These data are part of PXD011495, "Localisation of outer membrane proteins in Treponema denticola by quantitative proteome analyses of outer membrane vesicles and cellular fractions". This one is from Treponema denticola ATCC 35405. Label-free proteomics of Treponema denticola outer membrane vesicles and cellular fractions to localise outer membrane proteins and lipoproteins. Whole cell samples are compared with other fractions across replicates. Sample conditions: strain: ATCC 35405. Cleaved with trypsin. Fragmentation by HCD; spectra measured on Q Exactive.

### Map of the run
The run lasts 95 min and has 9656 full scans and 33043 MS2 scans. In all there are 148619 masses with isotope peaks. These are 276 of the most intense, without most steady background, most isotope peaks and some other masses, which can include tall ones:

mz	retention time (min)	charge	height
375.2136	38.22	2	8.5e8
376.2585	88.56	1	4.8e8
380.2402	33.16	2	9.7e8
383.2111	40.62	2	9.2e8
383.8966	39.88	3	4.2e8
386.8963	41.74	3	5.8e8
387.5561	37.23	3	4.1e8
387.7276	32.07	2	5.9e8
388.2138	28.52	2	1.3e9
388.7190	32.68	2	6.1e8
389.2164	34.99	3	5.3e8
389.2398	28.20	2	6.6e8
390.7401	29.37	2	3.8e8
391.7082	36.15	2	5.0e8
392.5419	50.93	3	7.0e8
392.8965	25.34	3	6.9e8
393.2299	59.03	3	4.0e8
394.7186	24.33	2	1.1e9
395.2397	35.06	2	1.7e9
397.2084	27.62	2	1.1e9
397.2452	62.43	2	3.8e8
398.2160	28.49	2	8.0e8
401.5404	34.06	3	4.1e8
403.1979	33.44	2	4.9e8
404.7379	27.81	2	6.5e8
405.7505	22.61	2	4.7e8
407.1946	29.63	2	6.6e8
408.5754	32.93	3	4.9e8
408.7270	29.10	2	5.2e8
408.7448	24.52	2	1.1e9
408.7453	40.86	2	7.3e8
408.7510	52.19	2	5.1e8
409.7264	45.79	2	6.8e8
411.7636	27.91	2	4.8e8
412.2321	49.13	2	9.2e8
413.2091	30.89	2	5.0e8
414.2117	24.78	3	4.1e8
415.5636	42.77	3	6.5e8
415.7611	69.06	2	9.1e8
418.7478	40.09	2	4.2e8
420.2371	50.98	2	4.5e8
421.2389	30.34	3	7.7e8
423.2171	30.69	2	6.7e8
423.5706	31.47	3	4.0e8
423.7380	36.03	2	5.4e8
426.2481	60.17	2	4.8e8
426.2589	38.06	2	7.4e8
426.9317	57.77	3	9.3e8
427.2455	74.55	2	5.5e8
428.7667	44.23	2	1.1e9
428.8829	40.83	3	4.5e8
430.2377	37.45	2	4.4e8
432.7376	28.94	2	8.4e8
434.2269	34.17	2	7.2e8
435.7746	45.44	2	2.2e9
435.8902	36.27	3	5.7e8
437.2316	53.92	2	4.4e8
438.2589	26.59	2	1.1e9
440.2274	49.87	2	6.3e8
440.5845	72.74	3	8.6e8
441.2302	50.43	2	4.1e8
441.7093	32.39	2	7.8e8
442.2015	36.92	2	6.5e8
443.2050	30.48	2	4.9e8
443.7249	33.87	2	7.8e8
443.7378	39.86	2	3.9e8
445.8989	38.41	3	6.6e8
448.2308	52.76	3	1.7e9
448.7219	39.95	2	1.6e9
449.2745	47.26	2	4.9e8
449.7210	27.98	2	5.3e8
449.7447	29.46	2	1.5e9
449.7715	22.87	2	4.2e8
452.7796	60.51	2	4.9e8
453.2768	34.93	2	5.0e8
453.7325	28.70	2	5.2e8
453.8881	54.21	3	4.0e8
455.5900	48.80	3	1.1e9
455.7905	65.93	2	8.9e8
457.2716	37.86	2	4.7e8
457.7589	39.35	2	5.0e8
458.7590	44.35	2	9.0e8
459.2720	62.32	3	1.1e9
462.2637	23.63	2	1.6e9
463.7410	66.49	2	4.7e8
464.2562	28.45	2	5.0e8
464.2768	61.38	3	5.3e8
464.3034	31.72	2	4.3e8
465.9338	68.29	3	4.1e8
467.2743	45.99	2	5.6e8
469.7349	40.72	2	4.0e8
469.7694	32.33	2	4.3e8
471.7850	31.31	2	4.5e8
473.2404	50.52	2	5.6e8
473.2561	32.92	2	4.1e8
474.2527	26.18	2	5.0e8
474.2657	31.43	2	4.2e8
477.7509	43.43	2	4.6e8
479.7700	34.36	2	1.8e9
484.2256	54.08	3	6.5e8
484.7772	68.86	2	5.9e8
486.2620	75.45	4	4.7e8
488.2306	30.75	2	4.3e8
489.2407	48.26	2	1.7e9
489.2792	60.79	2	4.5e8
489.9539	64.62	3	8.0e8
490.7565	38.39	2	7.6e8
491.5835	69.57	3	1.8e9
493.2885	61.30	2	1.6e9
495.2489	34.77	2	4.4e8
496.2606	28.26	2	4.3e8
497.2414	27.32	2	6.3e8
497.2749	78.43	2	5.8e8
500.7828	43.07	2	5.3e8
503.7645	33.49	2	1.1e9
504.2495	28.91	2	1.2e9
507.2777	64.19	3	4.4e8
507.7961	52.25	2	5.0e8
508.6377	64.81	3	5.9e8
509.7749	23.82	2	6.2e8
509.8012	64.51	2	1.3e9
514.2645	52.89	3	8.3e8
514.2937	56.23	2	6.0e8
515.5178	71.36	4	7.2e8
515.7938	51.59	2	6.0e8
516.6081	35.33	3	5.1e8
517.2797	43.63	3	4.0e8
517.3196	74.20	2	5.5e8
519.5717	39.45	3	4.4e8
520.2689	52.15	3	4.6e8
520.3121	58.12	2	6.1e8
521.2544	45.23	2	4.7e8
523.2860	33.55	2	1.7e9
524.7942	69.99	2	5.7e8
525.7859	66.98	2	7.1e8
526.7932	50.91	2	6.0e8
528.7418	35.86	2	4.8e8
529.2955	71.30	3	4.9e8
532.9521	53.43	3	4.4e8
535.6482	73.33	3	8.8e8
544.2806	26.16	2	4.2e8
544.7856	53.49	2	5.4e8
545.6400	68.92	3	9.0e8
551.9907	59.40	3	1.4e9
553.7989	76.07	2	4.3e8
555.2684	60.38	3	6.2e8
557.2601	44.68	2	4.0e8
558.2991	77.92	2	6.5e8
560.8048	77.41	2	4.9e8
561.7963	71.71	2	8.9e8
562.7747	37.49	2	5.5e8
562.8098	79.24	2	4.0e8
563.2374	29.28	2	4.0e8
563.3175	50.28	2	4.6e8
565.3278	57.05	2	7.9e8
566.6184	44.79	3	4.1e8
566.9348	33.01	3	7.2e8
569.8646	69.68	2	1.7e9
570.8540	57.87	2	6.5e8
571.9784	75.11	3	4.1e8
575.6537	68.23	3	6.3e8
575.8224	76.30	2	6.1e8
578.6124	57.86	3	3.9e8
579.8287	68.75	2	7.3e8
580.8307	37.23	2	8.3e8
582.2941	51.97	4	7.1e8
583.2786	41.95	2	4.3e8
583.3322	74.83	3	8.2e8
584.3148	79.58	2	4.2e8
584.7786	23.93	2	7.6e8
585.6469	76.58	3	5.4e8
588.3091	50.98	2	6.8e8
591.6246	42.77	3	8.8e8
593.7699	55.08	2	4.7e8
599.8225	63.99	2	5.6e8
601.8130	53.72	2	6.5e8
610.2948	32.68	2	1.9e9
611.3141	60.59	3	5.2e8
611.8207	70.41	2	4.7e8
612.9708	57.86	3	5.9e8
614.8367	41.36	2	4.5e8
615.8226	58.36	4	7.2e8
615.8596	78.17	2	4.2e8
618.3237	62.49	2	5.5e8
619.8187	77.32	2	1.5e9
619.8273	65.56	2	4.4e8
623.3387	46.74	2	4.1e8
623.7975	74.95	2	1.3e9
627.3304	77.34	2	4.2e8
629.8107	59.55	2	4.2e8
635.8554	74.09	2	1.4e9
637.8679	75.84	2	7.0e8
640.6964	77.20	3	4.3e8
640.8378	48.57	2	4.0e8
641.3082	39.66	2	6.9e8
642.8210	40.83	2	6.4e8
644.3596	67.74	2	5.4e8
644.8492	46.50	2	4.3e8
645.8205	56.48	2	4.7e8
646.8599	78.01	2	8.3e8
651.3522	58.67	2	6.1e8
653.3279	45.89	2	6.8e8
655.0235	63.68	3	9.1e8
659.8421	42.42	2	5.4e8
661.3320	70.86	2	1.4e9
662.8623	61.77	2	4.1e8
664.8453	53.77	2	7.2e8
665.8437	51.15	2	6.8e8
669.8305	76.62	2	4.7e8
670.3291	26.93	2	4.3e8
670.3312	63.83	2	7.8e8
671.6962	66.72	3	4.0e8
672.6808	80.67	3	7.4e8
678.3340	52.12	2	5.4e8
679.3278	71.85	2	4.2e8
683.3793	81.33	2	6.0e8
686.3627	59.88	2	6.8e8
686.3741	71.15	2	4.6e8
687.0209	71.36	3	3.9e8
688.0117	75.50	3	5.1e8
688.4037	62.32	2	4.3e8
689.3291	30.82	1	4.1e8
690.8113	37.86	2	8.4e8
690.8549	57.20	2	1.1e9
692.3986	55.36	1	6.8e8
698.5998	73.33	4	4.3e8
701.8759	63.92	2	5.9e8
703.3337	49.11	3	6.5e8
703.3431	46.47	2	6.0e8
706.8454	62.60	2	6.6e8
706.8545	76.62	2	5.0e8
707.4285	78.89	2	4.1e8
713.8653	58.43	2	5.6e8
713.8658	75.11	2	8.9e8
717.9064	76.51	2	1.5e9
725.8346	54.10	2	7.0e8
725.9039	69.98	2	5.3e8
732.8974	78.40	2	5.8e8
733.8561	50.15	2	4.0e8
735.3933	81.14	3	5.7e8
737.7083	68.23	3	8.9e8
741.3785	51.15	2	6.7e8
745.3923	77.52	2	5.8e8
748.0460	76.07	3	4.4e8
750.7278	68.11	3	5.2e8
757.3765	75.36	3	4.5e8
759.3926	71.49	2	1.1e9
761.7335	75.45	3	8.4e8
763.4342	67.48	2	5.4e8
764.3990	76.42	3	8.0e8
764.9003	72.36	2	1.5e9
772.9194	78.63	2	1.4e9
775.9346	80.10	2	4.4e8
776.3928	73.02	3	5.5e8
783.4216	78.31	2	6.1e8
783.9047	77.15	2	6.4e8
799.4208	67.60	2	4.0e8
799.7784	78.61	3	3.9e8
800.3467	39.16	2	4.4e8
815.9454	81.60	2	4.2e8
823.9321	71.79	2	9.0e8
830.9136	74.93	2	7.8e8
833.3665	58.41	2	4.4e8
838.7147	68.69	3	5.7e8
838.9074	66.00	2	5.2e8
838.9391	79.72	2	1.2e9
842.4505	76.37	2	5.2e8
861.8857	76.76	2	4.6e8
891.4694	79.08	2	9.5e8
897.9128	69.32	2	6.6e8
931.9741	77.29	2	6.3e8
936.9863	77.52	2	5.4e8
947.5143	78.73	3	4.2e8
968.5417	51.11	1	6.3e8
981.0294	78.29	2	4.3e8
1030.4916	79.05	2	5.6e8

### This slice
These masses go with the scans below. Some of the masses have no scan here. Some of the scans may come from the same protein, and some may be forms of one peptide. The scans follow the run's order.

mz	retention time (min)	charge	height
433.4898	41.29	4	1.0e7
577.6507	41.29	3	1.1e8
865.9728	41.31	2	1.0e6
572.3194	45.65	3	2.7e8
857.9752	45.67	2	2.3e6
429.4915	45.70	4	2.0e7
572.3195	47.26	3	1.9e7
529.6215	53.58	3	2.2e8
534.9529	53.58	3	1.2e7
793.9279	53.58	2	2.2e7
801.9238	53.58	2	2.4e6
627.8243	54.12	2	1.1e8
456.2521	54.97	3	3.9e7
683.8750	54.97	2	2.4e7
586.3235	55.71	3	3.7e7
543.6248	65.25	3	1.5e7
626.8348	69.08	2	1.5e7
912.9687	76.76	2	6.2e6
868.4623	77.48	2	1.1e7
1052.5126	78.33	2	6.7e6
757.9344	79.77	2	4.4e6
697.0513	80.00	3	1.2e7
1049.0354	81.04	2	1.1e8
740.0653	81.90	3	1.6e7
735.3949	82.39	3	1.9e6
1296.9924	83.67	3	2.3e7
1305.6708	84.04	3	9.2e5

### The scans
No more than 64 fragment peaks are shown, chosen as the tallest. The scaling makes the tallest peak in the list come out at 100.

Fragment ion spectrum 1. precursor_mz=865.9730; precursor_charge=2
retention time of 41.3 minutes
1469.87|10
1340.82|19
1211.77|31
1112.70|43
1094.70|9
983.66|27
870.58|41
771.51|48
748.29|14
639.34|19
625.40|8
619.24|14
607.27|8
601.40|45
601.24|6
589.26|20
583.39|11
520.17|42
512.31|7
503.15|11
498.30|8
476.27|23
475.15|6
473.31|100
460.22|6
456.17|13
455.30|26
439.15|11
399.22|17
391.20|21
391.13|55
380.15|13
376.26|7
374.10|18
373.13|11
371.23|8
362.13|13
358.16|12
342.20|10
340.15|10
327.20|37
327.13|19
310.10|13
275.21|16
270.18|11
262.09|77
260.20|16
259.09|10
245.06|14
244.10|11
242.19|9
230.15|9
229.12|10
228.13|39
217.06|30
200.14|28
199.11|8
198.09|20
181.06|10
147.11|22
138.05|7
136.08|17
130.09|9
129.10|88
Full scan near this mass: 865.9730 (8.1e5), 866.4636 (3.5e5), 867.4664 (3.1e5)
What each peak is:
473.31,y4
129.10,y1-H2O
262.09,b2
391.13,b3
771.51,y7
601.40,y5
1112.70,y10
520.17,b4
870.58,y8
327.20,int KPT
1211.77,y11
983.66,y9
455.30,y4-H2O
147.11,y1
198.09,b2-CH4SO
327.13,b3-CH4SO
1340.82,y12
374.10,b3-NH3
399.22,int EIVG
275.21,y2
245.06,b2-NH3
748.29,b6
619.24,b5
456.17,b4-CH4SO
358.16,int EEV
503.15,b4-NH3
270.18,int IVG
244.10,int NE
583.39,y5-H2O
373.13,int NEE
259.09,int EE
229.12,int EV
1469.87,y13
340.15,int EEV-H2O
342.20,int VEI
230.15,int TK
1094.70,y10-H2O
130.09,y1-NH3
242.19,int IK
199.11,int PT
376.26,y3
Peptide: M[Oxidation]NEEVEIVGIKPTKK (firm, 99%)
From: Elongation factor Tu (tuf, Q73PN3)

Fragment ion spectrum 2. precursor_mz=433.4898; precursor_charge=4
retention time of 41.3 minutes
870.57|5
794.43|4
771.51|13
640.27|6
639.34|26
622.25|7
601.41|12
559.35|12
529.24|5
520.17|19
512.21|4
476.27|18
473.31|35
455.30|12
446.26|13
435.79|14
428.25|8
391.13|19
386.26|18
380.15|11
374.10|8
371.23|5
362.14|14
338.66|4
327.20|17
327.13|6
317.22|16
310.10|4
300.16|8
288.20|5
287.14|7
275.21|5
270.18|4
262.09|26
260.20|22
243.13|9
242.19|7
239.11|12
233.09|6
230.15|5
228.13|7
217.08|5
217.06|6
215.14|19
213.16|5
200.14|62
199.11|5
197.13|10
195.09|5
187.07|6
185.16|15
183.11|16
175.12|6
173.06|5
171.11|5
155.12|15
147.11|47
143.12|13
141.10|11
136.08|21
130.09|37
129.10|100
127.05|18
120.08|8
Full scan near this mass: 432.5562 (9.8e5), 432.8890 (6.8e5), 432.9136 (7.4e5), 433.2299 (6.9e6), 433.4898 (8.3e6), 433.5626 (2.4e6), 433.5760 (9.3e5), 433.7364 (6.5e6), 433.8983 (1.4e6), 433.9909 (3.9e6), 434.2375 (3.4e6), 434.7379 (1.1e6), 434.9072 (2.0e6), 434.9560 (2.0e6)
Same neutral mass as scan 1, at another charge and at about the same time. Recurring here: scan 1's b3, b4, y1, y2, y4, y5, y7 and y8.
What each peak is:
129.10,y1-H2O
147.11,y1
130.09,y1-NH3
473.31,y4
262.09,b2
520.17,b4
391.13,b3
386.26,y7^2
327.20,int KPT
435.79,y8^2
771.51,y7
455.30,y4-H2O
601.41,y5
374.10,b3-NH3
327.13,b3-CH4SO
870.57,y8
275.21,y2
270.18,int IVG
Peptide: M[Oxidation]NEEVEIVGIKPTKK (firm, 99%)
From: Elongation factor Tu (tuf, Q73PN3)

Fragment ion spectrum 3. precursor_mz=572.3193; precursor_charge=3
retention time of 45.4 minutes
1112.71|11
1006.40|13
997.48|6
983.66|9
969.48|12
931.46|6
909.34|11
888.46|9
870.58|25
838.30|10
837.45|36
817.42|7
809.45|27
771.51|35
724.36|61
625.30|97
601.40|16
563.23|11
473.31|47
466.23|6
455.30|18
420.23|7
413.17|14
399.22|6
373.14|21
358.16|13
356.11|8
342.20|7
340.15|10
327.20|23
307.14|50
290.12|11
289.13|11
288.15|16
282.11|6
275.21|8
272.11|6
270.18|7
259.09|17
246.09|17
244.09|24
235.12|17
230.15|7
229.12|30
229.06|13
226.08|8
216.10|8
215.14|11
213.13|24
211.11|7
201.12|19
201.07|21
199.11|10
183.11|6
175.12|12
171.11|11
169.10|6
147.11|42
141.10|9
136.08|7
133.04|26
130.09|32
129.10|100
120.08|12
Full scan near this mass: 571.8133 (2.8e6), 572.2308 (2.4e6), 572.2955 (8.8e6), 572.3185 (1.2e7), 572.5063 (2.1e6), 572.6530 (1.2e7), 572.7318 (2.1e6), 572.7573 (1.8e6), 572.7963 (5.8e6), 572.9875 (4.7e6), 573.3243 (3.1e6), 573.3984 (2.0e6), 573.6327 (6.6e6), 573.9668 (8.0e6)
Compared with scan 2, the neutral mass is about 15.99 Da lighter. Shared peaks include scan 2's y1, y2, y4, y5, y7 and y8. Moved by the same mass: scan 2's b2 to 246.09.
What each peak is:
129.10,y1-H2O
473.31,y4
147.11,y1
771.51,y7
130.09,y1-NH3
870.58,y8
327.20,int KPT
373.14,int NEE
455.30,y4-H2O
246.09,b2
601.40,y5
358.16,int EEV
229.06,b2-NH3
1112.71,y10
340.15,int EEV-H2O
983.66,y9
275.21,y2
342.20,int VEI
270.18,int IVG
399.22,int EIVG
Peptide: MNEEVEIVGIKPTKK (firm, 99%)
From: Elongation factor Tu (tuf, Q73PN3)

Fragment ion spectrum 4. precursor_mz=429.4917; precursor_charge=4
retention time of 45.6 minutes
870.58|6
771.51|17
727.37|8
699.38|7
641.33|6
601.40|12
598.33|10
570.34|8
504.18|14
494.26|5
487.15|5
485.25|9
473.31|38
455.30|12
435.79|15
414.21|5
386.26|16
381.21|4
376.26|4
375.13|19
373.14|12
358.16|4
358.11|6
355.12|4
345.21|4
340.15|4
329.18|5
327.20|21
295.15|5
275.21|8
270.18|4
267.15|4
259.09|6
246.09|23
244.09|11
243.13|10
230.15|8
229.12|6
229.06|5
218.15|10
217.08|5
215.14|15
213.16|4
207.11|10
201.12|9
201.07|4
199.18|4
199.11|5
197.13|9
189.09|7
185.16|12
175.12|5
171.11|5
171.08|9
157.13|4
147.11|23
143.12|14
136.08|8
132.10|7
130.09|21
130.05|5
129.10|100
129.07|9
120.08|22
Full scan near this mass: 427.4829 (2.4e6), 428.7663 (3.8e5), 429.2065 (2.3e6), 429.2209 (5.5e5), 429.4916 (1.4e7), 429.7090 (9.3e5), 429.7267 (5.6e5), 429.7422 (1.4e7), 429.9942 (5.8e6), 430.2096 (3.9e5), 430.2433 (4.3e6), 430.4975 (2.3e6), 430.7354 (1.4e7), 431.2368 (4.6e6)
The same neutral mass as scan 3, in a different charge state and at about the same time. Recurring here: scan 3's b2, y1, y2, y4, y5, y7 and y8.
What each peak is:
129.10,y1-H2O
473.31,y4
147.11,y1
246.09,b2
327.20,int KPT
130.09,y1-NH3
375.13,b3
771.51,y7
386.26,y7^2
435.79,y8^2
504.18,b4
601.40,y5
373.14,int NEE
455.30,y4-H2O
275.21,y2
358.11,b3-NH3
870.58,y8
229.06,b2-NH3
487.15,b4-NH3
376.26,y3
270.18,int IVG
340.15,int EEV-H2O
355.12,int NEE-H2O
358.16,int EEV
Peptide: MNEEVEIVGIKPTKK (firm, 99%)
From: Elongation factor Tu (tuf, Q73PN3)

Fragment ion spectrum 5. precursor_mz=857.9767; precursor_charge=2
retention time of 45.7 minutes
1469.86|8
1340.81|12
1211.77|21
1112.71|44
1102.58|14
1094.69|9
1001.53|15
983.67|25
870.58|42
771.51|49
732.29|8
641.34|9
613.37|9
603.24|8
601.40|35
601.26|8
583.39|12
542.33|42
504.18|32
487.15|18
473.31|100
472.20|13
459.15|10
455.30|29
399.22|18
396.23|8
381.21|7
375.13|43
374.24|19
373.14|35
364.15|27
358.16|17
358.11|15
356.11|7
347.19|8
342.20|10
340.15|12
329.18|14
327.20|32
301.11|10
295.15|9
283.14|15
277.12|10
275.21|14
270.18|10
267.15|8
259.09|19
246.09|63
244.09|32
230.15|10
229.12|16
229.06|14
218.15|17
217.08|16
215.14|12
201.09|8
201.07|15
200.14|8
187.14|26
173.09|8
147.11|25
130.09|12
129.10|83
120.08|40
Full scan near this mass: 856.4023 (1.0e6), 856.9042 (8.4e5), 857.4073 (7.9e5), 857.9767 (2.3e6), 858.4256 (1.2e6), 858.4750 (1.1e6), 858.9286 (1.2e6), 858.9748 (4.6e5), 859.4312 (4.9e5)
Same neutral mass as scan 4, in a different charge state and at about the same time. Shared peaks include scan 4's b3, b4, y1, y2, y4, y5, y7 and y8.
What each peak is:
473.31,y4
129.10,y1-H2O
246.09,b2
771.51,y7
1112.71,y10
375.13,b3
870.58,y8
601.40,y5
373.14,int NEE
504.18,b4
244.09,int NE
327.20,int KPT
455.30,y4-H2O
983.67,y9
147.11,y1
1211.77,y11
259.09,int EE
399.22,int EIVG
487.15,b4-NH3
358.16,int EEV
229.12,int EV
358.11,b3-NH3
275.21,y2
229.06,b2-NH3
472.20,int NEEV
583.39,y5-H2O
130.09,y1-NH3
340.15,int EEV-H2O
1340.81,y12
342.20,int VEI
270.18,int IVG
230.15,int TK
1094.69,y10-H2O
732.29,b6
1469.86,y13
603.24,b5
Peptide: MNEEVEIVGIKPTKK (firm, 99%)
From: Elongation factor Tu (tuf, Q73PN3)
Another precursor seems to contribute: AEEGNLTSAETAPANIK [z=2] - b2 201.09, y3 374.24, y5 542.33, y6 613.37, y10 1001.53, y11 1102.58

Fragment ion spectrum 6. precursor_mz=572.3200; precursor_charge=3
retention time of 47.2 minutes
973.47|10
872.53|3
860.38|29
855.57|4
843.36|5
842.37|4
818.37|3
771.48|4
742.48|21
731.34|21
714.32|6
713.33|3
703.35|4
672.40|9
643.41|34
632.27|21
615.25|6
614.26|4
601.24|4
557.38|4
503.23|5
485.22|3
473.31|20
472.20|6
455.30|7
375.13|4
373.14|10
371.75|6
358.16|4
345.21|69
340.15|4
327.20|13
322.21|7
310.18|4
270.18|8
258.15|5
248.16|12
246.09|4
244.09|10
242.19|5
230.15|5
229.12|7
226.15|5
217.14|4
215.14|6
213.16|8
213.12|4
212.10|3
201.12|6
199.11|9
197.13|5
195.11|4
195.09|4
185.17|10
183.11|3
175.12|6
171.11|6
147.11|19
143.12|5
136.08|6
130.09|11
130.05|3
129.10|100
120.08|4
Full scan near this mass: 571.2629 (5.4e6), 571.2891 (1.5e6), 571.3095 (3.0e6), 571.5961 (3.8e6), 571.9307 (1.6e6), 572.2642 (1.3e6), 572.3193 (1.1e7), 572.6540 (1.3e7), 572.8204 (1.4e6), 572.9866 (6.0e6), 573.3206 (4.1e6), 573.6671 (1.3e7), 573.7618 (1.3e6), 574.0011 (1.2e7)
What each peak is:
129.10,y1-H2O
345.21,y3
643.41,y6
860.38,b7
632.27,b5
731.34,b6
742.48,y7
473.31,y4
147.11,y1
327.20,y3-H2O
248.16,y2
130.09,y1-NH3
373.14,int NEE
244.09,int NE
973.47,b8
185.17,int IV-CO
199.11,int PT
270.18,int IVG
213.16,int IV
229.12,int EV
455.30,y4-H2O
322.21,y6^2
201.12,int EV-CO
171.11,int GI
615.25,b5-NH3
472.20,int NEEV
371.75,y7^2
714.32,b6-NH3
242.19,int IK
143.12,int GI-CO
226.15,int KP
843.36,b7-NH3
230.15,y2-H2O
503.23,b4
842.37,b7-H2O
614.26,b5-H2O
246.09,int MN
375.13,int MNE
855.57,y8
703.35,a6
340.15,int EEV-H2O
358.16,int EEV
485.22,b4-H2O
713.33,b6-H2O
Peptide: KMNEEVEIVGIKPTK (firm, 99%)
From: Elongation factor Tu (tuf, Q73PN3)

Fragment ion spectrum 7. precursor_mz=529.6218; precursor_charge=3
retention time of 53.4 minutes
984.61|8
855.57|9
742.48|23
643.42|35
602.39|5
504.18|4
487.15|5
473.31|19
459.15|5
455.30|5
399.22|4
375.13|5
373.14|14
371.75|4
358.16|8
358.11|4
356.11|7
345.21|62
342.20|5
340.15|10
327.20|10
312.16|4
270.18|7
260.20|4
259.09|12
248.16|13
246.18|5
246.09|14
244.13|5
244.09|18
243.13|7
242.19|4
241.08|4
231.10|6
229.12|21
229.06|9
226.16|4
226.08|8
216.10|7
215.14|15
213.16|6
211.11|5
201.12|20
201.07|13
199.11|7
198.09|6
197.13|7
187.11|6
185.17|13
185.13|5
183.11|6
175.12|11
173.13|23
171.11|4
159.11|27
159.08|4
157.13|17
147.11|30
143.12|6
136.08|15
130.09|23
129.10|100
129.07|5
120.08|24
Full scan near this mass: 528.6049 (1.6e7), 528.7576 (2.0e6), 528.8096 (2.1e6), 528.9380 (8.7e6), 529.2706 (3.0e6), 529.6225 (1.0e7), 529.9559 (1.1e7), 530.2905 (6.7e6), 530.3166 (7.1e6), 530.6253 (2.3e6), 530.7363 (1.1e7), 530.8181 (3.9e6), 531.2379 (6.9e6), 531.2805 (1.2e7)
Against scan 3, the neutral mass is about 128.09 Da lighter. The peaks in common include that scan's b2 and y1. Shifted by that mass: scan 3's y4 to 345.21 (y3 here), y5 to 473.31 (y4 here), y7 to 643.42 (y6 here), y8 to 742.48 (y7 here), y9 to 855.57 (y8 here).
What each peak is:
129.10,y1-H2O
345.21,y3
643.42,y6
147.11,y1
130.09,y1-NH3
742.48,y7
473.31,y4
373.14,int NEE
246.09,b2
248.16,y2
327.20,y3-H2O
340.15,int EEV-H2O
855.57,y8
229.06,b2-NH3
358.16,int EEV
984.61,y9
270.18,int IVG
455.30,y4-H2O
342.20,int VEI
487.15,b4-NH3
375.13,b3
504.18,b4
371.75,y7^2
399.22,int EIVG
358.11,b3-NH3
Peptide: MNEEVEIVGIKPTK (firm, 99%)
From: Elongation factor Tu (tuf, Q73PN3)

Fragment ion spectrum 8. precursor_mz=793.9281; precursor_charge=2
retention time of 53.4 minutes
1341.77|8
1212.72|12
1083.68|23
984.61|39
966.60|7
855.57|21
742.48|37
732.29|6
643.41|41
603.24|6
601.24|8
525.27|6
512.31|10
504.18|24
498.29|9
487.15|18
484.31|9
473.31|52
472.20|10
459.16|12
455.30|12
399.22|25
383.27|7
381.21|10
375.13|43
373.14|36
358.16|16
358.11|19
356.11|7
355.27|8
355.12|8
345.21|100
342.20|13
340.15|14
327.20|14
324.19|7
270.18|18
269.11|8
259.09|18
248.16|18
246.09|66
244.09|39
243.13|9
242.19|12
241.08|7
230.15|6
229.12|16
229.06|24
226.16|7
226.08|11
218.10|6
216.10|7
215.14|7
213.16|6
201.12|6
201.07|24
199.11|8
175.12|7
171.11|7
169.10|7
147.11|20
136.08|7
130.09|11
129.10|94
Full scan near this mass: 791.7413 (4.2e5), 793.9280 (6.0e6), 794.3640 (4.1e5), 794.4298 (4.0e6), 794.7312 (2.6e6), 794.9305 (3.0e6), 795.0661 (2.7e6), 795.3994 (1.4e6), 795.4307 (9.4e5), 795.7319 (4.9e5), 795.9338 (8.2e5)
The same neutral mass as scan 7, in a different charge state and at about the same time. The peaks in common include that scan's y1, y2, y3, y4, y6, y7, y8 and y9.
What each peak is:
345.21,y3
129.10,y1-H2O
246.09,b2
473.31,y4
375.13,b3
643.41,y6
244.09,int NE
984.61,y9
742.48,y7
373.14,int NEE
399.22,int EIVG
504.18,b4
229.06,b2-NH3
1083.68,y10
855.57,y8
147.11,y1
358.11,b3-NH3
270.18,int IVG
259.09,int EE
248.16,y2
487.15,b4-NH3
358.16,int EEV
229.12,int EV
327.20,y3-H2O
340.15,int EEV-H2O
342.20,int VEI
1212.72,y11
242.19,int IK
455.30,y4-H2O
130.09,y1-NH3
226.08,int NE-H2O
472.20,int NEEV
243.13,int EI
355.12,int NEE-H2O
199.11,int PT
1341.77,y12
966.60,y9-H2O
324.19,int VEI-H2O
226.16,int KP
216.10,int NE-CO
241.08,int EE-H2O
383.27,int IVGI
171.11,int GI
215.14,int EI-CO
603.24,b5
732.29,b6
218.10,a2
230.15,y2-H2O
201.12,int EV-CO
213.16,int IV
Peptide: MNEEVEIVGIKPTK (firm, 99%)
From: Elongation factor Tu (tuf, Q73PN3)

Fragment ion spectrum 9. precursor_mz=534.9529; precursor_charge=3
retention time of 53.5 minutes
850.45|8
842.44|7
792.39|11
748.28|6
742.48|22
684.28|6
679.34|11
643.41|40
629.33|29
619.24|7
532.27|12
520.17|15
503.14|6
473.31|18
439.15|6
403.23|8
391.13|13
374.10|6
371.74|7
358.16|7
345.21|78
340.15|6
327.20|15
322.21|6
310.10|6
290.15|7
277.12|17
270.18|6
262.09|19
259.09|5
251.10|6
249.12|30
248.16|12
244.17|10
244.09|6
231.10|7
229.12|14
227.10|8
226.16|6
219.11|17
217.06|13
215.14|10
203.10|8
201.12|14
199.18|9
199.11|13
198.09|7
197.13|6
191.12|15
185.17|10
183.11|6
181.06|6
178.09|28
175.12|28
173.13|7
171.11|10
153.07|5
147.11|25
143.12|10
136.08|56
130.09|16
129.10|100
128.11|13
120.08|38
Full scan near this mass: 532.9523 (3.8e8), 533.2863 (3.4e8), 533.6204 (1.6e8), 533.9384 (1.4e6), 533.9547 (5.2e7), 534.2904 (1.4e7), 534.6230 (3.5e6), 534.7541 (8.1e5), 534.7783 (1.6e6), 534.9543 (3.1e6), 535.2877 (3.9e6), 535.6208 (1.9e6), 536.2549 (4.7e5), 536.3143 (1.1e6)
Compared with scan 7, the neutral mass is about 15.99 Da heavier. Recurring here: that scan's y1, y2, y3, y4, y6, y7 and y7^2. Shifted by that mass: that scan's b2 to 262.09, b3 to 391.13, b4 to 520.17.
What each peak is:
129.10,y1-H2O
345.21,y3
643.41,y6
147.11,y1
742.48,y7
262.09,b2
473.31,y4
130.09,y1-NH3
520.17,b4
327.20,y3-H2O
391.13,b3
248.16,y2
619.24,b5
198.09,b2-CH4SO
358.16,int EEV
371.74,y7^2
270.18,int IVG
322.21,y6^2
374.10,b3-NH3
684.28,b6-CH4SO
748.28,b6
340.15,int EEV-H2O
503.14,b4-NH3
Peptide: M[Oxidation]NEEVEIVGIKPTK (firm, 99%)
From: Elongation factor Tu (tuf, Q73PN3)

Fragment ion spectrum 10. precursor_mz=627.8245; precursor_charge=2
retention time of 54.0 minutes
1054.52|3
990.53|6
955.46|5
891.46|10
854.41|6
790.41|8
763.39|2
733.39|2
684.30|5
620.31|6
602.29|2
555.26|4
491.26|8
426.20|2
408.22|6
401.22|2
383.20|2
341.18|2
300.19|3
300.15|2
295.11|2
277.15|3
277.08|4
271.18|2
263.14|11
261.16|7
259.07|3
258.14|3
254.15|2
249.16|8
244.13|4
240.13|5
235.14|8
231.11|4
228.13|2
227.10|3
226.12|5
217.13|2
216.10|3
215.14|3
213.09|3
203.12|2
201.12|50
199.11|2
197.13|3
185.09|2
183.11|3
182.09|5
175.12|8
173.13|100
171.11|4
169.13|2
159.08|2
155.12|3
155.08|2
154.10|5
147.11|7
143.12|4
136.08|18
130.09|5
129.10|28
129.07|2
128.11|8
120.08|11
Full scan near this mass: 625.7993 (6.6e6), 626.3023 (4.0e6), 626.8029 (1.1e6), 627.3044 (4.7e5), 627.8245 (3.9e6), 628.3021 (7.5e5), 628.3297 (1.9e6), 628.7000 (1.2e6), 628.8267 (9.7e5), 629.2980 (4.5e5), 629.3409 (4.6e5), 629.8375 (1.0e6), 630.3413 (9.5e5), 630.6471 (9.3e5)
What each peak is:
173.13,a2
201.12,b2
129.10,y1-H2O
120.08,immonium F
891.46,y8-CH4SO
790.41,y7-CH4SO
491.26,y4-CH4SO
147.11,y1
261.16,y2
408.22,y3
990.53,y9-CH4SO
854.41,y7
620.31,y5-CH4SO
240.13,int VTG-H2O
130.09,y1-NH3
955.46,y8
684.30,y5
555.26,y4
244.13,y2-NH3
277.08,int EM[Oxidation]
143.12,int GI-CO
171.11,int GI
259.07,int EM[Oxidation]-H2O
183.11,b2-H2O
1054.52,y9
300.19,b3
258.14,int VTG
159.08,int TG
295.11,int M[Oxidation]F
300.15,int GIE
733.39,y6-CH4SO
Peptide: TVVTGIEM[Oxidation]FNK (firm, 99%)
From: Elongation factor Tu (tuf, Q73PN3)

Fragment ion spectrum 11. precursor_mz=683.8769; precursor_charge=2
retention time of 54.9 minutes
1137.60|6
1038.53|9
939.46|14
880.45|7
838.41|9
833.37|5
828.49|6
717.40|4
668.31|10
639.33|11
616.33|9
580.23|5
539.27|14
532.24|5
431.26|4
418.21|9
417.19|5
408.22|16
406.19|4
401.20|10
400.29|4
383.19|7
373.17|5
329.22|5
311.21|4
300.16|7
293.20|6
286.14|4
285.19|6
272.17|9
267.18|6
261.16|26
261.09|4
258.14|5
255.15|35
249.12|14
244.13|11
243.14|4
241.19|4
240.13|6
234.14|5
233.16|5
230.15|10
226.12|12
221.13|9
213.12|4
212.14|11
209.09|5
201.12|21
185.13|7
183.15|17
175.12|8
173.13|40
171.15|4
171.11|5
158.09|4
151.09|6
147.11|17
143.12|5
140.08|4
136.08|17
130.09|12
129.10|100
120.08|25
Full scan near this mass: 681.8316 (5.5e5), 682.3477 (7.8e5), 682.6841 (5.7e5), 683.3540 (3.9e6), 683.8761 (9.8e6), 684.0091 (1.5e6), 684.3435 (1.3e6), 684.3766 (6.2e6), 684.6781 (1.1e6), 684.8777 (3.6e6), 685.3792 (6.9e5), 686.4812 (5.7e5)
Compared with scan 10, this peptide measures about 112.10 Da heavier. Recurring here: scan 10's y1, y2 and y3.
What each peak is:
129.10,y1-H2O
261.16,y2
120.08,immonium F
147.11,y1
408.22,y3
539.27,y4
939.46,y8
130.09,y1-NH3
212.14,b2-H2O
244.13,y2-NH3
230.15,b2
668.31,y5
401.20,int TGIE
1038.53,y9
838.41,y7
300.16,int GIE
828.49,b8
240.13,int VTG-H2O
1137.60,y10
329.22,b3
258.14,int VTG
213.12,b2-NH3
311.21,b3-H2O
Peptide: KTVVTGIEMFNK (firm, 99%)
From: Elongation factor Tu (tuf, Q73PN3)

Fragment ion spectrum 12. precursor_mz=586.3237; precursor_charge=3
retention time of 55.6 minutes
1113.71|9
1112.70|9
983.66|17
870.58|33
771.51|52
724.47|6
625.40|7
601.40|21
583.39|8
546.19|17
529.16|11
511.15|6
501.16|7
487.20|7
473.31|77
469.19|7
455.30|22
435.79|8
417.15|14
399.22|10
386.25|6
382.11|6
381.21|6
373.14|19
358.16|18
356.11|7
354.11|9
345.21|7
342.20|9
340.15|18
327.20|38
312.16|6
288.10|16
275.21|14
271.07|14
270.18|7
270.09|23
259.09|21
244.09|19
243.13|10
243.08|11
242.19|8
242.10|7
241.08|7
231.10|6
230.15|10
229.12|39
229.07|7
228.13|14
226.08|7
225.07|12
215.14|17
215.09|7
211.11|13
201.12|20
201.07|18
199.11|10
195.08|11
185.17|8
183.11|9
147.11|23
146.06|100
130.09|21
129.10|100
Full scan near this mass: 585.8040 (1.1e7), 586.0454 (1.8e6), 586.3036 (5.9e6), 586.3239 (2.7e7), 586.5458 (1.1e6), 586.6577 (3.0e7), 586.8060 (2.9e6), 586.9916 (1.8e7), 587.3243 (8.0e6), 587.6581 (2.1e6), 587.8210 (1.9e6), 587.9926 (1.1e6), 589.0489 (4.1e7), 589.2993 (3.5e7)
Against scan 5, this peptide measures about 42.01 Da heavier. Shared peaks include scan 5's y1, y2, y4, y5, y7, y8, y9 and y10. Shifted by that mass: that scan's b2 to 288.10, b3 to 417.15, b4 to 546.19.
What each peak is:
129.10,y1-H2O
146.06,a1
473.31,y4
771.51,y7
229.12,int EV
327.20,int KPT
870.58,y8
147.11,y1
270.09,b2-H2O
455.30,y4-H2O
259.09,int EE
130.09,y1-NH3
601.40,y5
201.12,int EV-CO
244.09,int NE
373.14,int NEE
358.16,int EEV
340.15,int EEV-H2O
215.14,int EI-CO
546.19,b4
983.66,y9
288.10,b2
271.07,b2-NH3
275.21,y2
417.15,b3
211.11,int EV-H2O
529.16,b4-NH3
230.15,int TK
199.11,int PT
399.22,int EIVG
243.13,int EI
342.20,int VEI
1113.71,y10 iso1
1112.70,y10
435.79,y8^2
242.19,int IK
583.39,y5-H2O
270.18,int IVG
487.20,int EEVE
226.08,int NE-H2O
241.08,int EE-H2O
231.10,int EE-CO
Peptide: [Acetyl]-MNEEVEIVGIKPTKK (fair, 75%)
From: Elongation factor Tu (tuf, Q73PN3), if the peptide is right

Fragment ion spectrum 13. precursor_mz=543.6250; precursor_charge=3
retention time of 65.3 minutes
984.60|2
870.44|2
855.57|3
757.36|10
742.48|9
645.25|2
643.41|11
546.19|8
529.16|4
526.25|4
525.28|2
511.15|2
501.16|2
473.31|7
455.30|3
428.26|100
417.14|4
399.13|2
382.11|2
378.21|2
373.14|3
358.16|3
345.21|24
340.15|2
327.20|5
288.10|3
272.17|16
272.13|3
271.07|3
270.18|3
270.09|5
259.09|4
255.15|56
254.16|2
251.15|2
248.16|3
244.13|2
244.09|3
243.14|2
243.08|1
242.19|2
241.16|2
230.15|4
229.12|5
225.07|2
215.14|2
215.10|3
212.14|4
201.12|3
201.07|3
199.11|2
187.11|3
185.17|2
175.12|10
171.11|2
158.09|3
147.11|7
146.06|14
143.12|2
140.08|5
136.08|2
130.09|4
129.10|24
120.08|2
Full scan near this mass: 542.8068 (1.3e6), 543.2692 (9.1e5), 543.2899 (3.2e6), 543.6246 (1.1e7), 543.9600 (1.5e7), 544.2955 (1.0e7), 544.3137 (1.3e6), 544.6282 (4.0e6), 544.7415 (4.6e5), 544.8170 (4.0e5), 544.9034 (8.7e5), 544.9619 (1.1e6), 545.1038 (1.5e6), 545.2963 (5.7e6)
Relative to scan 9, the neutral mass is about 26.02 Da heavier. Recurring here: that scan's y1, y2, y3, y4, y6 and y7. Moved by the same mass: that scan's b2 to 288.10, b3 to 417.14, b4 to 546.19, b5 to 645.25.
What each peak is:
129.10,y1-H2O
345.21,y3
146.06,a1
643.41,y6
742.48,y7
546.19,b4
473.31,y4
147.11,y1
270.09,b2-H2O
327.20,y3-H2O
417.14,b3
230.15,y2-H2O
529.16,b4-NH3
130.09,y1-NH3
288.10,b2
373.14,int NEE
271.07,b2-NH3
248.16,y2
455.30,y4-H2O
270.18,int IVG
358.16,int EEV
855.57,y8
340.15,int EEV-H2O
645.25,b5
399.13,b3-H2O
Peptide: [Delta:H(2)C(2)]-M[Oxidation]NEEVEIVGIKPTK (good, 85%)
From: Elongation factor Tu (tuf, Q73PN3)

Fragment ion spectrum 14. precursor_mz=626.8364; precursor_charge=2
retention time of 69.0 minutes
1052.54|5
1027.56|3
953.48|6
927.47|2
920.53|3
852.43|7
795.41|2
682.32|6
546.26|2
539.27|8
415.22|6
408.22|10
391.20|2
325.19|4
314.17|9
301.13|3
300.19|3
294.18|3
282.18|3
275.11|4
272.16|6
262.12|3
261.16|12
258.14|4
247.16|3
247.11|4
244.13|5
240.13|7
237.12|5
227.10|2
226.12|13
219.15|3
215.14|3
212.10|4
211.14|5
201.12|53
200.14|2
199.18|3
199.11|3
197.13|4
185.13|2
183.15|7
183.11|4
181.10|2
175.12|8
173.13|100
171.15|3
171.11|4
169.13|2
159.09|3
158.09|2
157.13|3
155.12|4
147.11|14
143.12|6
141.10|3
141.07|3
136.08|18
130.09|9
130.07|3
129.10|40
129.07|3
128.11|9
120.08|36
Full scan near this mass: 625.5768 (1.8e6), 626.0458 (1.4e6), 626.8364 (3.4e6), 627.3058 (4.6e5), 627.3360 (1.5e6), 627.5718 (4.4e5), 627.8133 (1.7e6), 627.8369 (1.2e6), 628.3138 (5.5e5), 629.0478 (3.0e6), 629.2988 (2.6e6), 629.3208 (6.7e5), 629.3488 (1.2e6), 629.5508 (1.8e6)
Relative to scan 10, the neutral mass is about 1.98 Da lighter. The peaks in common include that scan's b2, b3, y1, y2 and y3. Shifted by that mass: that scan's y5 to 682.32, y7 to 852.43, y8 to 953.48, y9 to 1052.54.
What each peak is:
173.13,a2
201.12,b2
129.10,y1-H2O
120.08,immonium F
147.11,y1
261.16,y2
408.22,y3
130.09,y1-NH3
314.17,int GIE[Methyl]
539.27,y4
852.43,y7
240.13,int VTG-H2O
953.48,y8
682.32,y5
143.12,int GI-CO
415.22,int TGIE[Methyl]
272.16,int TGI
244.13,y2-NH3
1052.54,y9
171.11,int GI
183.11,b2-H2O
258.14,int VTG
275.11,int E[Methyl]M
247.11,int E[Methyl]M-CO
300.19,b3
262.12,int FN
282.18,b3-H2O
391.20,y3-NH3
795.41,y6
Peptide: TVVTGIE[Methyl]MFNK (good, 90%)
From: Elongation factor Tu (tuf, Q73PN3)

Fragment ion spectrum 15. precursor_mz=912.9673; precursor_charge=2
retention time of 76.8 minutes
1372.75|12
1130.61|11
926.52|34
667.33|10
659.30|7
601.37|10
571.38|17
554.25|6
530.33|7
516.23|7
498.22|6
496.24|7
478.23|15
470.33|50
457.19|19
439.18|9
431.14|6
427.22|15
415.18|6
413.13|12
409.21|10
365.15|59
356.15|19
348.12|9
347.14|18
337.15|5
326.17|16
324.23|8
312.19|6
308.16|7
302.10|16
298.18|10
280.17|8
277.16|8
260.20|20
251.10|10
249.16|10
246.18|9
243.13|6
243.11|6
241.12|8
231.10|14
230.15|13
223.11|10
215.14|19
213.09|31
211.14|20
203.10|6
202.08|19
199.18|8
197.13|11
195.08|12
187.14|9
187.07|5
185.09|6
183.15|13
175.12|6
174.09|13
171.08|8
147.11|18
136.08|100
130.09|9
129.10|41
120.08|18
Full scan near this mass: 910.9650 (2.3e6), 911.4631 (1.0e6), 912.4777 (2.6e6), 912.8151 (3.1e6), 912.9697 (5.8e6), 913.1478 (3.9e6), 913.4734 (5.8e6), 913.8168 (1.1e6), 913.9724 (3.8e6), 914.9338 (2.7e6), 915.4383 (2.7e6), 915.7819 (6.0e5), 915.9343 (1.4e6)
What each peak is:
136.08,immonium Y
470.33,y4
129.10,y1-H2O
926.52,y8
213.09,b2-H2O
260.20,y2
356.15,int PE[Methyl]D
457.19,int PE[Methyl]DT
120.08,immonium F
147.11,y1
571.38,y5
326.17,b3-H2O
427.22,b4-H2O
231.10,b2
1130.61,y10
667.33,int PE[Methyl]DTPI
130.09,y1-NH3
324.23,int PII
554.25,int PE[Methyl]DTP
203.10,a2
312.19,int TPI
Peptide: ETLTSYGFPE[Methyl]DTPIIK (speculative, 35%) or ETLTSYGFPED[Methyl]TPIIK (speculative, 5%)
The site of the modification is ambiguous.
From: Elongation factor Tu (tuf, Q73PN3), if the peptide is right

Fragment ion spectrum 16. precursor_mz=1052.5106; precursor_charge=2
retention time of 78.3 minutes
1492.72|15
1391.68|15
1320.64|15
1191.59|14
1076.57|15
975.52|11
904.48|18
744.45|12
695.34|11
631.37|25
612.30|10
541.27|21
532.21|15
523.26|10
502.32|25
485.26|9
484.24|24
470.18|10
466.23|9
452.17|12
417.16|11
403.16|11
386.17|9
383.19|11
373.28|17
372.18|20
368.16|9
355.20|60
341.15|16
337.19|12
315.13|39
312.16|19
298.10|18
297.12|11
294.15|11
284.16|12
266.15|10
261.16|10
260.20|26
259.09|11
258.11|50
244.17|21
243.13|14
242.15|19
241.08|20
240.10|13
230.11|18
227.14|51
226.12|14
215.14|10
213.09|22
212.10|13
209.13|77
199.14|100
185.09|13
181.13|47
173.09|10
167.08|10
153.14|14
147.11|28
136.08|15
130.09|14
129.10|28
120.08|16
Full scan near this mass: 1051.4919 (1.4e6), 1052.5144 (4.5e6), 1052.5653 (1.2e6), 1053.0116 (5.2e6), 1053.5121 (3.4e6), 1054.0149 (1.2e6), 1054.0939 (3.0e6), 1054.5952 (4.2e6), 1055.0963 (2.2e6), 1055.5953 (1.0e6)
What each peak is:
199.14,a2
209.13,b2-H2O
355.20,b3
227.14,b2
258.11,int QE
315.13,int QEG
129.10,y1-H2O
147.11,y1
260.20,y2
502.32,y4
631.37,y5
484.24,b4
541.27,b5
241.08,int EE-H2O
372.18,int IEE
242.15,int LQ
904.48,y7
230.11,int GAT
373.28,y3
1391.68,y12
1320.64,y11
1492.72,y13
1076.57,y9
532.21,int C[Carbamidomethyl]IEE
130.09,y1-NH3
243.13,int IE
1191.59,y10
212.10,int GAT-H2O
240.10,int QE-H2O
744.45,y6
337.19,b3-H2O
403.16,int C[Carbamidomethyl]IE
975.52,y8
695.34,b7-H2O
297.12,int QEG-H2O
417.16,int TAED
259.09,int EE
215.14,int IE-CO
612.30,b6
173.09,int AT
466.23,b4-H2O
485.26,int IEEL
386.17,int QEGA
Peptide: [Acetyl]-ALQEGATAEDTAC[Carbamidomethyl]IEELLK (fair, 80%)
From: Elongation factor Tu (tuf, Q73PN3), if the peptide is right

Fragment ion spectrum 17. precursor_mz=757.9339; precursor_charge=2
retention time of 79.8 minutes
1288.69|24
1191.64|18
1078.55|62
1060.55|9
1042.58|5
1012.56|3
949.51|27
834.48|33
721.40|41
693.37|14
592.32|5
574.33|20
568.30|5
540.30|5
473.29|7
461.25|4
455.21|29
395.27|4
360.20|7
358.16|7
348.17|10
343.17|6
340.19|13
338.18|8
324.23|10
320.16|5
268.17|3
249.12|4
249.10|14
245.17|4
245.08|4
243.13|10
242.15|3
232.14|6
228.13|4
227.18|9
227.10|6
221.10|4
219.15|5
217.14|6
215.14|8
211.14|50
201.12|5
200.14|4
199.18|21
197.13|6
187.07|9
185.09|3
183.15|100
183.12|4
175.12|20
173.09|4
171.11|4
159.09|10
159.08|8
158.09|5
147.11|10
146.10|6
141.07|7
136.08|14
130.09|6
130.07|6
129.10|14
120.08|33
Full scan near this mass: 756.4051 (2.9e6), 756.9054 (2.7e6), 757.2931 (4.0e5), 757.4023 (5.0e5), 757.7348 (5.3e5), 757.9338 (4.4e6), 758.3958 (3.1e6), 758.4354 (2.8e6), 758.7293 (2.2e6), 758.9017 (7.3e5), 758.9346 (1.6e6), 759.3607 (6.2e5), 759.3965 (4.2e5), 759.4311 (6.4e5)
What each peak is:
183.15,int LP-CO
1078.55,y9
211.14,int LP
721.40,y6
120.08,immonium F
834.48,y7
455.21,int PIED
949.51,y8
1288.69,y11
199.18,a2
574.33,y5
175.12,y1
1191.64,y10
340.19,int PIE
243.13,int IE
324.23,b3
227.18,b2
1060.55,y9-H2O
215.14,int TI
473.29,y4
360.20,y3
358.16,int IED
197.13,int TI-H2O
232.14,y2
568.30,int PIEDI
158.09,y1-NH3
1042.58,b9
245.08,int ED
249.12,int FT
242.15,int IQ
Peptide: LLPIEDIFTIQGR (firm, 99%)
From: Elongation factor Tu (tuf, Q73PN3)

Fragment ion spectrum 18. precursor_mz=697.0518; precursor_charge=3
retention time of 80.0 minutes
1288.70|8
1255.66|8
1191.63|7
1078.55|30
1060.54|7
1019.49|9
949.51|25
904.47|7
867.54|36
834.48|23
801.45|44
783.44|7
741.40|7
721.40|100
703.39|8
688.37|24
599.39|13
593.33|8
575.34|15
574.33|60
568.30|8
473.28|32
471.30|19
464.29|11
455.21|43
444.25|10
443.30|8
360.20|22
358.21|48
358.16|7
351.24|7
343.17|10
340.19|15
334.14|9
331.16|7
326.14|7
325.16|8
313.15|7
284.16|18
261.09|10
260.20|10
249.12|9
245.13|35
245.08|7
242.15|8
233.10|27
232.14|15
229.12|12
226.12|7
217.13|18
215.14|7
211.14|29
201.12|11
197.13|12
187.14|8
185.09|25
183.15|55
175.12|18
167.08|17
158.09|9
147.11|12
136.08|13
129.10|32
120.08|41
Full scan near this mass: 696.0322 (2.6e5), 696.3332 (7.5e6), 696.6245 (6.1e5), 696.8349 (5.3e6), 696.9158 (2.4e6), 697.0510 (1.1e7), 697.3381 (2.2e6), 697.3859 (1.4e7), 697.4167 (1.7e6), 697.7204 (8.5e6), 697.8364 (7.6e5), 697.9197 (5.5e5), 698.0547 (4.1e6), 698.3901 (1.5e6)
Relative to scan 17, this peptide measures about 574.28 Da heavier. The peaks in common include scan 17's y4, y5, y6, y7, y8, y9, y10 and y11. Shifted by that mass: scan 17's b2 to 801.45 (b7 here).
What each peak is:
721.40,y6
574.33,y5
183.15,int LP-CO
358.21,int PFL
801.45,b7
455.21,int PIED
120.08,immonium F
245.13,int PF
473.28,y4
1078.55,y9
211.14,int LP
949.51,y8
688.37,b6
834.48,y7
360.20,y3
471.30,int PFLL
175.12,y1
217.13,int PF-CO
340.19,int PIE
232.14,y2
229.12,int DI
197.13,int TI-H2O
201.12,int DI-CO
343.17,y3-NH3
158.09,y1-NH3
249.12,int FT
568.30,int PIEDI
1255.66,b11
187.14,int TI-CO
1288.70,y11
242.15,int IQ
703.39,y6-H2O
1191.63,y10
358.16,int IED
215.14,int TI
783.44,b7-H2O
245.08,int ED
331.16,b3
1060.54,y9-H2O
313.15,b3-H2O
Peptide: SDKPFLLPIEDIFTIQGR (firm, 99%)
From: Elongation factor Tu (tuf, Q73PN3)

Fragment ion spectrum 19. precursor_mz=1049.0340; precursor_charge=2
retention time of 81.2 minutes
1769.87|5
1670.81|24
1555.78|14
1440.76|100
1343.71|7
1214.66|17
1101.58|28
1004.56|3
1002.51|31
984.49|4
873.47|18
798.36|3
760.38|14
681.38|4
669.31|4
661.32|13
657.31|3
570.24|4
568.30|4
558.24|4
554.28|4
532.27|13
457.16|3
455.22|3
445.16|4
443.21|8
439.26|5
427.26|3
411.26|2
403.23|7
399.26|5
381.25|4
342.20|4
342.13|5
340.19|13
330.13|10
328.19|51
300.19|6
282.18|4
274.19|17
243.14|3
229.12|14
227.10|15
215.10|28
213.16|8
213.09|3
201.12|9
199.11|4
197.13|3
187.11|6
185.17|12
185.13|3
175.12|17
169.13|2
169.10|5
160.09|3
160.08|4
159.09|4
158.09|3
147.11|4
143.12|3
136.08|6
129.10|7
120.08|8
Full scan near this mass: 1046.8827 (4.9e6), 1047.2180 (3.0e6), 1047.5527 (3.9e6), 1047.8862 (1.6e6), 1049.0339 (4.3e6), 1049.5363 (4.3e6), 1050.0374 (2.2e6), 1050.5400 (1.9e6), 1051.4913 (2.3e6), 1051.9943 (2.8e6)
What each peak is:
1440.76,y12
328.19,b3
1002.51,y8
215.10,b2
1101.58,y9
1670.81,y14
873.47,y7
1214.66,y10
175.12,y1
274.19,y2
227.10,int PE
760.38,y6
1555.78,y13
229.12,int DL
532.27,y4
661.32,y5
340.19,int PEL
185.17,int LV-CO
330.13,int VDD
201.12,int DL-CO
213.16,int LV
443.21,int DLVD
1343.71,y11
403.23,y3
300.19,a3
187.11,a2
439.26,int PELV
342.13,int DPE
1769.87,y15
399.26,a4
199.11,int PE-CO
568.30,int PELVE
681.38,int PELVEL
984.49,y8-H2O
342.20,int ELV
427.26,b4
243.14,int EL
457.16,int DDPE
455.22,int DPEL
213.09,int DP
657.31,b6
158.09,y1-NH3
Peptide: VDLVDDPELVELVEEEVR (firm, 99%)
From: Elongation factor Tu (tuf, Q73PN3)

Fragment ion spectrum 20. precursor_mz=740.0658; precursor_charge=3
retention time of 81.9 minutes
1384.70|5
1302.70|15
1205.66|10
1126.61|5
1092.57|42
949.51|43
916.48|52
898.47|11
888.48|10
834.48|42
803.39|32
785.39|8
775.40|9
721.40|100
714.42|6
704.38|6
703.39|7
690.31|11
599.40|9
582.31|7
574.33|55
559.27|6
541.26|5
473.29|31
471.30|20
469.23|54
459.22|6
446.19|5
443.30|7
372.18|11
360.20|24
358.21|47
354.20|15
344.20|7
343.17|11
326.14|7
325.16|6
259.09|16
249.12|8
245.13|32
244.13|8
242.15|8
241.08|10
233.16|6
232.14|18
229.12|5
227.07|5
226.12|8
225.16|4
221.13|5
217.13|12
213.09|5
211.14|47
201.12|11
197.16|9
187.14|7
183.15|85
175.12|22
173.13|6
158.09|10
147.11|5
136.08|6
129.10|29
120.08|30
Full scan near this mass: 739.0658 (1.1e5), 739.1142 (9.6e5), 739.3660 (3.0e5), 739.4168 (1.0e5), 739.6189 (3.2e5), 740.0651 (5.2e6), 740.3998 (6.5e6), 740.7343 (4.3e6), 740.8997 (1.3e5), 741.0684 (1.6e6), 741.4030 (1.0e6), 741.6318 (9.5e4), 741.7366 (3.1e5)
Against scan 18, the neutral mass is about 129.04 Da heavier. Recurring here: that scan's y1, y2, y3, y4, y5, y6, y7 and y8. Moved by the same mass: scan 18's b11 to 1384.70 (b12 here).
What each peak is:
721.40,y6
183.15,int LP-CO
574.33,y5
469.23,int PIE[Methyl]D
916.48,b8
358.21,int PFL
211.14,int LP
949.51,y8
834.48,y7
1092.57,y9
803.39,b7
245.13,int PF
473.29,y4
120.08,immonium F
360.20,y3
175.12,y1
471.30,int PFLL
232.14,y2
259.09,int E[Methyl]D
1302.70,y11
354.20,int PIE[Methyl]
217.13,int PF-CO
690.31,b6
201.12,int DI-CO
898.47,b8-H2O
372.18,int IE[Methyl]D
343.17,y3-NH3
1205.66,y10
888.48,a8
158.09,y1-NH3
241.08,int E[Methyl]D-H2O
775.40,a7
244.13,int DK
242.15,int IQ
785.39,b7-H2O
249.12,int FT
582.31,int PIE[Methyl]DI
703.39,y6-H2O
704.38,y6-NH3
1384.70,b12
446.19,b4
1126.61,b10
229.12,int DI
221.13,int FT-CO
Peptide: DSDKPFLLPIE[Methyl]DIFTIQGR (good, 90%)
From: Elongation factor Tu (tuf, Q73PN3)

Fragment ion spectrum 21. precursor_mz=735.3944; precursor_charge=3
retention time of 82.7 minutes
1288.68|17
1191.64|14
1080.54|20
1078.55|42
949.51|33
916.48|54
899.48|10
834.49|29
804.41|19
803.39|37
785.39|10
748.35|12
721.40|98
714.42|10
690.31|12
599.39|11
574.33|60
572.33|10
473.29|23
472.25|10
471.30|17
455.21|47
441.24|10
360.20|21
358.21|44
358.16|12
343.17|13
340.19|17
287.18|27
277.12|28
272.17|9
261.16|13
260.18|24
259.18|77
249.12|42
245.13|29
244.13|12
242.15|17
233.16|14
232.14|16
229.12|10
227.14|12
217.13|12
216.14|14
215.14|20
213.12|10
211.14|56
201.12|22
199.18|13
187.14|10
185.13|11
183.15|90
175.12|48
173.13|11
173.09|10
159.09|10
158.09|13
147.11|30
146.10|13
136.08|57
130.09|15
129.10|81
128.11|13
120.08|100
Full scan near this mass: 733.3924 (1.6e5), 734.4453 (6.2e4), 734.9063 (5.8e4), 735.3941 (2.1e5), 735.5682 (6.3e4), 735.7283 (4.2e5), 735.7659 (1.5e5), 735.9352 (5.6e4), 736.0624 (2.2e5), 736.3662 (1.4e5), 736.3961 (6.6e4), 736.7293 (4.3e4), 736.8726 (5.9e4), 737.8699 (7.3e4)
Against scan 20, this peptide measures about 14.01 Da lighter. Recurring here: that scan's y1, y2, y3, y4, y5, y6, y7 and y8. Shifted by that mass: scan 20's y9 to 1078.55, y10 to 1191.64, y11 to 1288.68.
What each peak is:
120.08,immonium F
721.40,y6
574.33,y5
916.48,b8
175.12,y1
455.21,int PIED
358.21,int PFL
1078.55,y9
803.39,b7
949.51,y8
834.49,y7
473.29,y4
360.20,y3
340.19,int PIE
471.30,int PFLL
1288.68,y11
232.14,y2
1191.64,y10
343.17,y3-NH3
158.09,y1-NH3
690.31,b6
358.16,int IED
785.39,b7-H2O
Peptide: DSDKPFLLPIEDIFTIQGR (firm, 99%)
From: Elongation factor Tu (tuf, Q73PN3)

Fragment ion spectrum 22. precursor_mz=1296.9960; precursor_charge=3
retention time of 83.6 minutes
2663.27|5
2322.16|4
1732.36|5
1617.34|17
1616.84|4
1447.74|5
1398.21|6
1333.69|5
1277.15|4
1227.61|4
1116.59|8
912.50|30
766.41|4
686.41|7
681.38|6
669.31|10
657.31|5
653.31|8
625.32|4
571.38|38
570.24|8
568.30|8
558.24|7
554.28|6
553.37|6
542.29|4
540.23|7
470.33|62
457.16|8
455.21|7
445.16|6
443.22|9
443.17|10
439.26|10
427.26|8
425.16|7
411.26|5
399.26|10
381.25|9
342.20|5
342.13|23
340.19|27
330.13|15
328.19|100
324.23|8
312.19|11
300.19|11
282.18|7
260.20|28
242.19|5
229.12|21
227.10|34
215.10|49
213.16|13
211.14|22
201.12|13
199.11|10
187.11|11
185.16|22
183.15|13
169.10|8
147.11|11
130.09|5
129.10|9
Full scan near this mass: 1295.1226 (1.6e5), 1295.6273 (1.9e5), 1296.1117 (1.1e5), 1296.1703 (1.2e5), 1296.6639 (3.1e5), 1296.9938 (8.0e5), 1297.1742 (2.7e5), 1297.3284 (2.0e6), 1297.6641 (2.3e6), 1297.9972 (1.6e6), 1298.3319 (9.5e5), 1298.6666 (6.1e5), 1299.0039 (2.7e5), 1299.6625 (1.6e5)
Against scan 19, the neutral mass is about 1791.91 Da heavier. Shared peaks include scan 19's b2, b3 and b6.
What each peak is:
328.19,b3
470.33,y4
215.10,b2
571.38,y5
227.10,int PE
912.50,y8
260.20,y2
340.19,int PEL
342.13,int DPE
211.14,int PI
185.16,int LV-CO
229.12,int DL
330.13,int VDD
213.16,int LV
183.15,int PI-CO
201.12,int DL-CO
300.19,a3
187.11,a2
312.19,int TPI
147.11,y1
199.11,int TP
443.17,int PEDT
439.26,int PELV
129.10,y1-H2O
324.23,int PII
568.30,int PELVE
457.16,int DDPE
1116.59,y10
686.41,y6
455.21,int DPEL
540.23,int PEDTP
553.37,y5-H2O
681.38,int PELVEL
657.31,b6
242.19,y2-H2O
130.09,y1-NH3
1616.84,y28^2
542.29,b5
Peptide: VDLVDDPELVELVEEEVRETLTSYGFPEDTPIIK (good, 90%)
From: Elongation factor Tu (tuf, Q73PN3)

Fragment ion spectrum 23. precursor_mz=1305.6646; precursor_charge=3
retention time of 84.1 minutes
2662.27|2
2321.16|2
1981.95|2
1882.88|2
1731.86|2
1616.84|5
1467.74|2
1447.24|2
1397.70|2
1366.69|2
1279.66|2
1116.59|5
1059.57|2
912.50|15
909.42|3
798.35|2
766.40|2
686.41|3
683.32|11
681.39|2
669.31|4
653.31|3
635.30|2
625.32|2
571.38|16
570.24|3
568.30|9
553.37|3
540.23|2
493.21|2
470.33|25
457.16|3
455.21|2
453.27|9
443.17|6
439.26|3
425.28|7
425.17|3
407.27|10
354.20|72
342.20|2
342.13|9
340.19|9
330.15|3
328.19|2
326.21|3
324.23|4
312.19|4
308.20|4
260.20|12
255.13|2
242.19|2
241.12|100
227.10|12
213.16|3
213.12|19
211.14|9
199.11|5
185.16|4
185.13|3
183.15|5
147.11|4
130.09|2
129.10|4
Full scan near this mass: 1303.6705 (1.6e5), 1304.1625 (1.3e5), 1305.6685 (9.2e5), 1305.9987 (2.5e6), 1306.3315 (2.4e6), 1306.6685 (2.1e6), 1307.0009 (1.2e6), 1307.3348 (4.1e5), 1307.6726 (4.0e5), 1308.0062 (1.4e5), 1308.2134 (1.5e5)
Relative to scan 22, this peptide measures about 26.01 Da heavier. Shared peaks include that scan's y1, y2, y4, y5, y6, y8, y10 and y28^2. Moved by the same mass: scan 22's b3 to 354.20, b5 to 568.30, b6 to 683.32.
What each peak is:
241.12,b2
354.20,b3
470.33,y4
213.12,a2
571.38,y5
912.50,y8
260.20,y2
227.10,int PE
683.32,b6
568.30,b5
453.27,b4
342.13,int DPE
340.19,int PEL
211.14,int PI
425.28,a4
199.11,int TP
1616.84,y28^2
1116.59,y10
183.15,int PI-CO
147.11,y1
324.23,int PII
129.10,y1-H2O
312.19,int TPI
326.21,a3
439.26,int PELV
457.16,int DDPE
686.41,y6
909.42,b8
553.37,y5-H2O
1366.69,y12
1731.86,y30^2
540.23,int PEDTP
1467.74,y13
681.39,int PELVEL
1397.70,y24^2
455.21,int DPEL
130.09,y1-NH3
1059.57,y9
1279.66,y11
242.19,y2-H2O
1447.24,y25^2
328.19,int DLV
Peptide: [Delta:H(2)C(2)]-VDLVDDPELVELVEEEVRETLTSYGFPEDTPIIK (good, 90%)
From: Elongation factor Tu (tuf, Q73PN3)

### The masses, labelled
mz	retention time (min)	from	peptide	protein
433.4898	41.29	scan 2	M[Oxidation]NEEVEIVGIKPTKK	tuf
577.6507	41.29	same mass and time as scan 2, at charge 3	M[Oxidation]NEEVEIVGIKPTKK	tuf
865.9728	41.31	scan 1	M[Oxidation]NEEVEIVGIKPTKK	tuf
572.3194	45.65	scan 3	MNEEVEIVGIKPTKK	tuf
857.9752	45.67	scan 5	MNEEVEIVGIKPTKK	tuf
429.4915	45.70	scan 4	MNEEVEIVGIKPTKK	tuf
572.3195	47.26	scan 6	KMNEEVEIVGIKPTK	tuf
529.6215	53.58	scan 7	MNEEVEIVGIKPTK	tuf
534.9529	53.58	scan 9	M[Oxidation]NEEVEIVGIKPTK	tuf
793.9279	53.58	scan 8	MNEEVEIVGIKPTK	tuf
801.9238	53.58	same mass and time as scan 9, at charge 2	M[Oxidation]NEEVEIVGIKPTK	tuf
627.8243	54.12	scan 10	TVVTGIEM[Oxidation]FNK	tuf
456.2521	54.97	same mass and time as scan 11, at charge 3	KTVVTGIEMFNK	tuf
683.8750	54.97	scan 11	KTVVTGIEMFNK	tuf
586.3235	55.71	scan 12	[Acetyl]-MNEEVEIVGIKPTKK (uncertain)	tuf, if the peptide is right
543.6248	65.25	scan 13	[Delta:H(2)C(2)]-M[Oxidation]NEEVEIVGIKPTK	tuf
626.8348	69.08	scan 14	TVVTGIE[Methyl]MFNK	tuf
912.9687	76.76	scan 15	ETLTSYGFPE[Methyl]DTPIIK (only a guess)	tuf, if the peptide is right
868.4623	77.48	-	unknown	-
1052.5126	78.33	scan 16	[Acetyl]-ALQEGATAEDTAC[Carbamidomethyl]IEELLK (uncertain)	tuf, if the peptide is right
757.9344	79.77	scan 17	LLPIEDIFTIQGR	tuf
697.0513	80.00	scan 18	SDKPFLLPIEDIFTIQGR	tuf
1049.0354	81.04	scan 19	VDLVDDPELVELVEEEVR	tuf
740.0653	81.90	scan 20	DSDKPFLLPIE[Methyl]DIFTIQGR	tuf
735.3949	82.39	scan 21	DSDKPFLLPIEDIFTIQGR	tuf
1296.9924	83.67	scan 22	VDLVDDPELVELVEEEVRETLTSYGFPEDTPIIK	tuf
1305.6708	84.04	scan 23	[Delta:H(2)C(2)]-VDLVDDPELVELVEEEVRETLTSYGFPEDTPIIK	tuf

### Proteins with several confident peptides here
- Scans 1, 2, 3, 4, 5, 6, 7, 8, 9, 10, 11, 13, 14, 17, 18, 19, 20, 21, 22 and 23: 10 peptides of Elongation factor Tu (tuf, Q73PN3). These scans cover residues 138-171, 207-225 and 239-265 of its 395 residues. Scans 12, 15 and 16 may belong here too.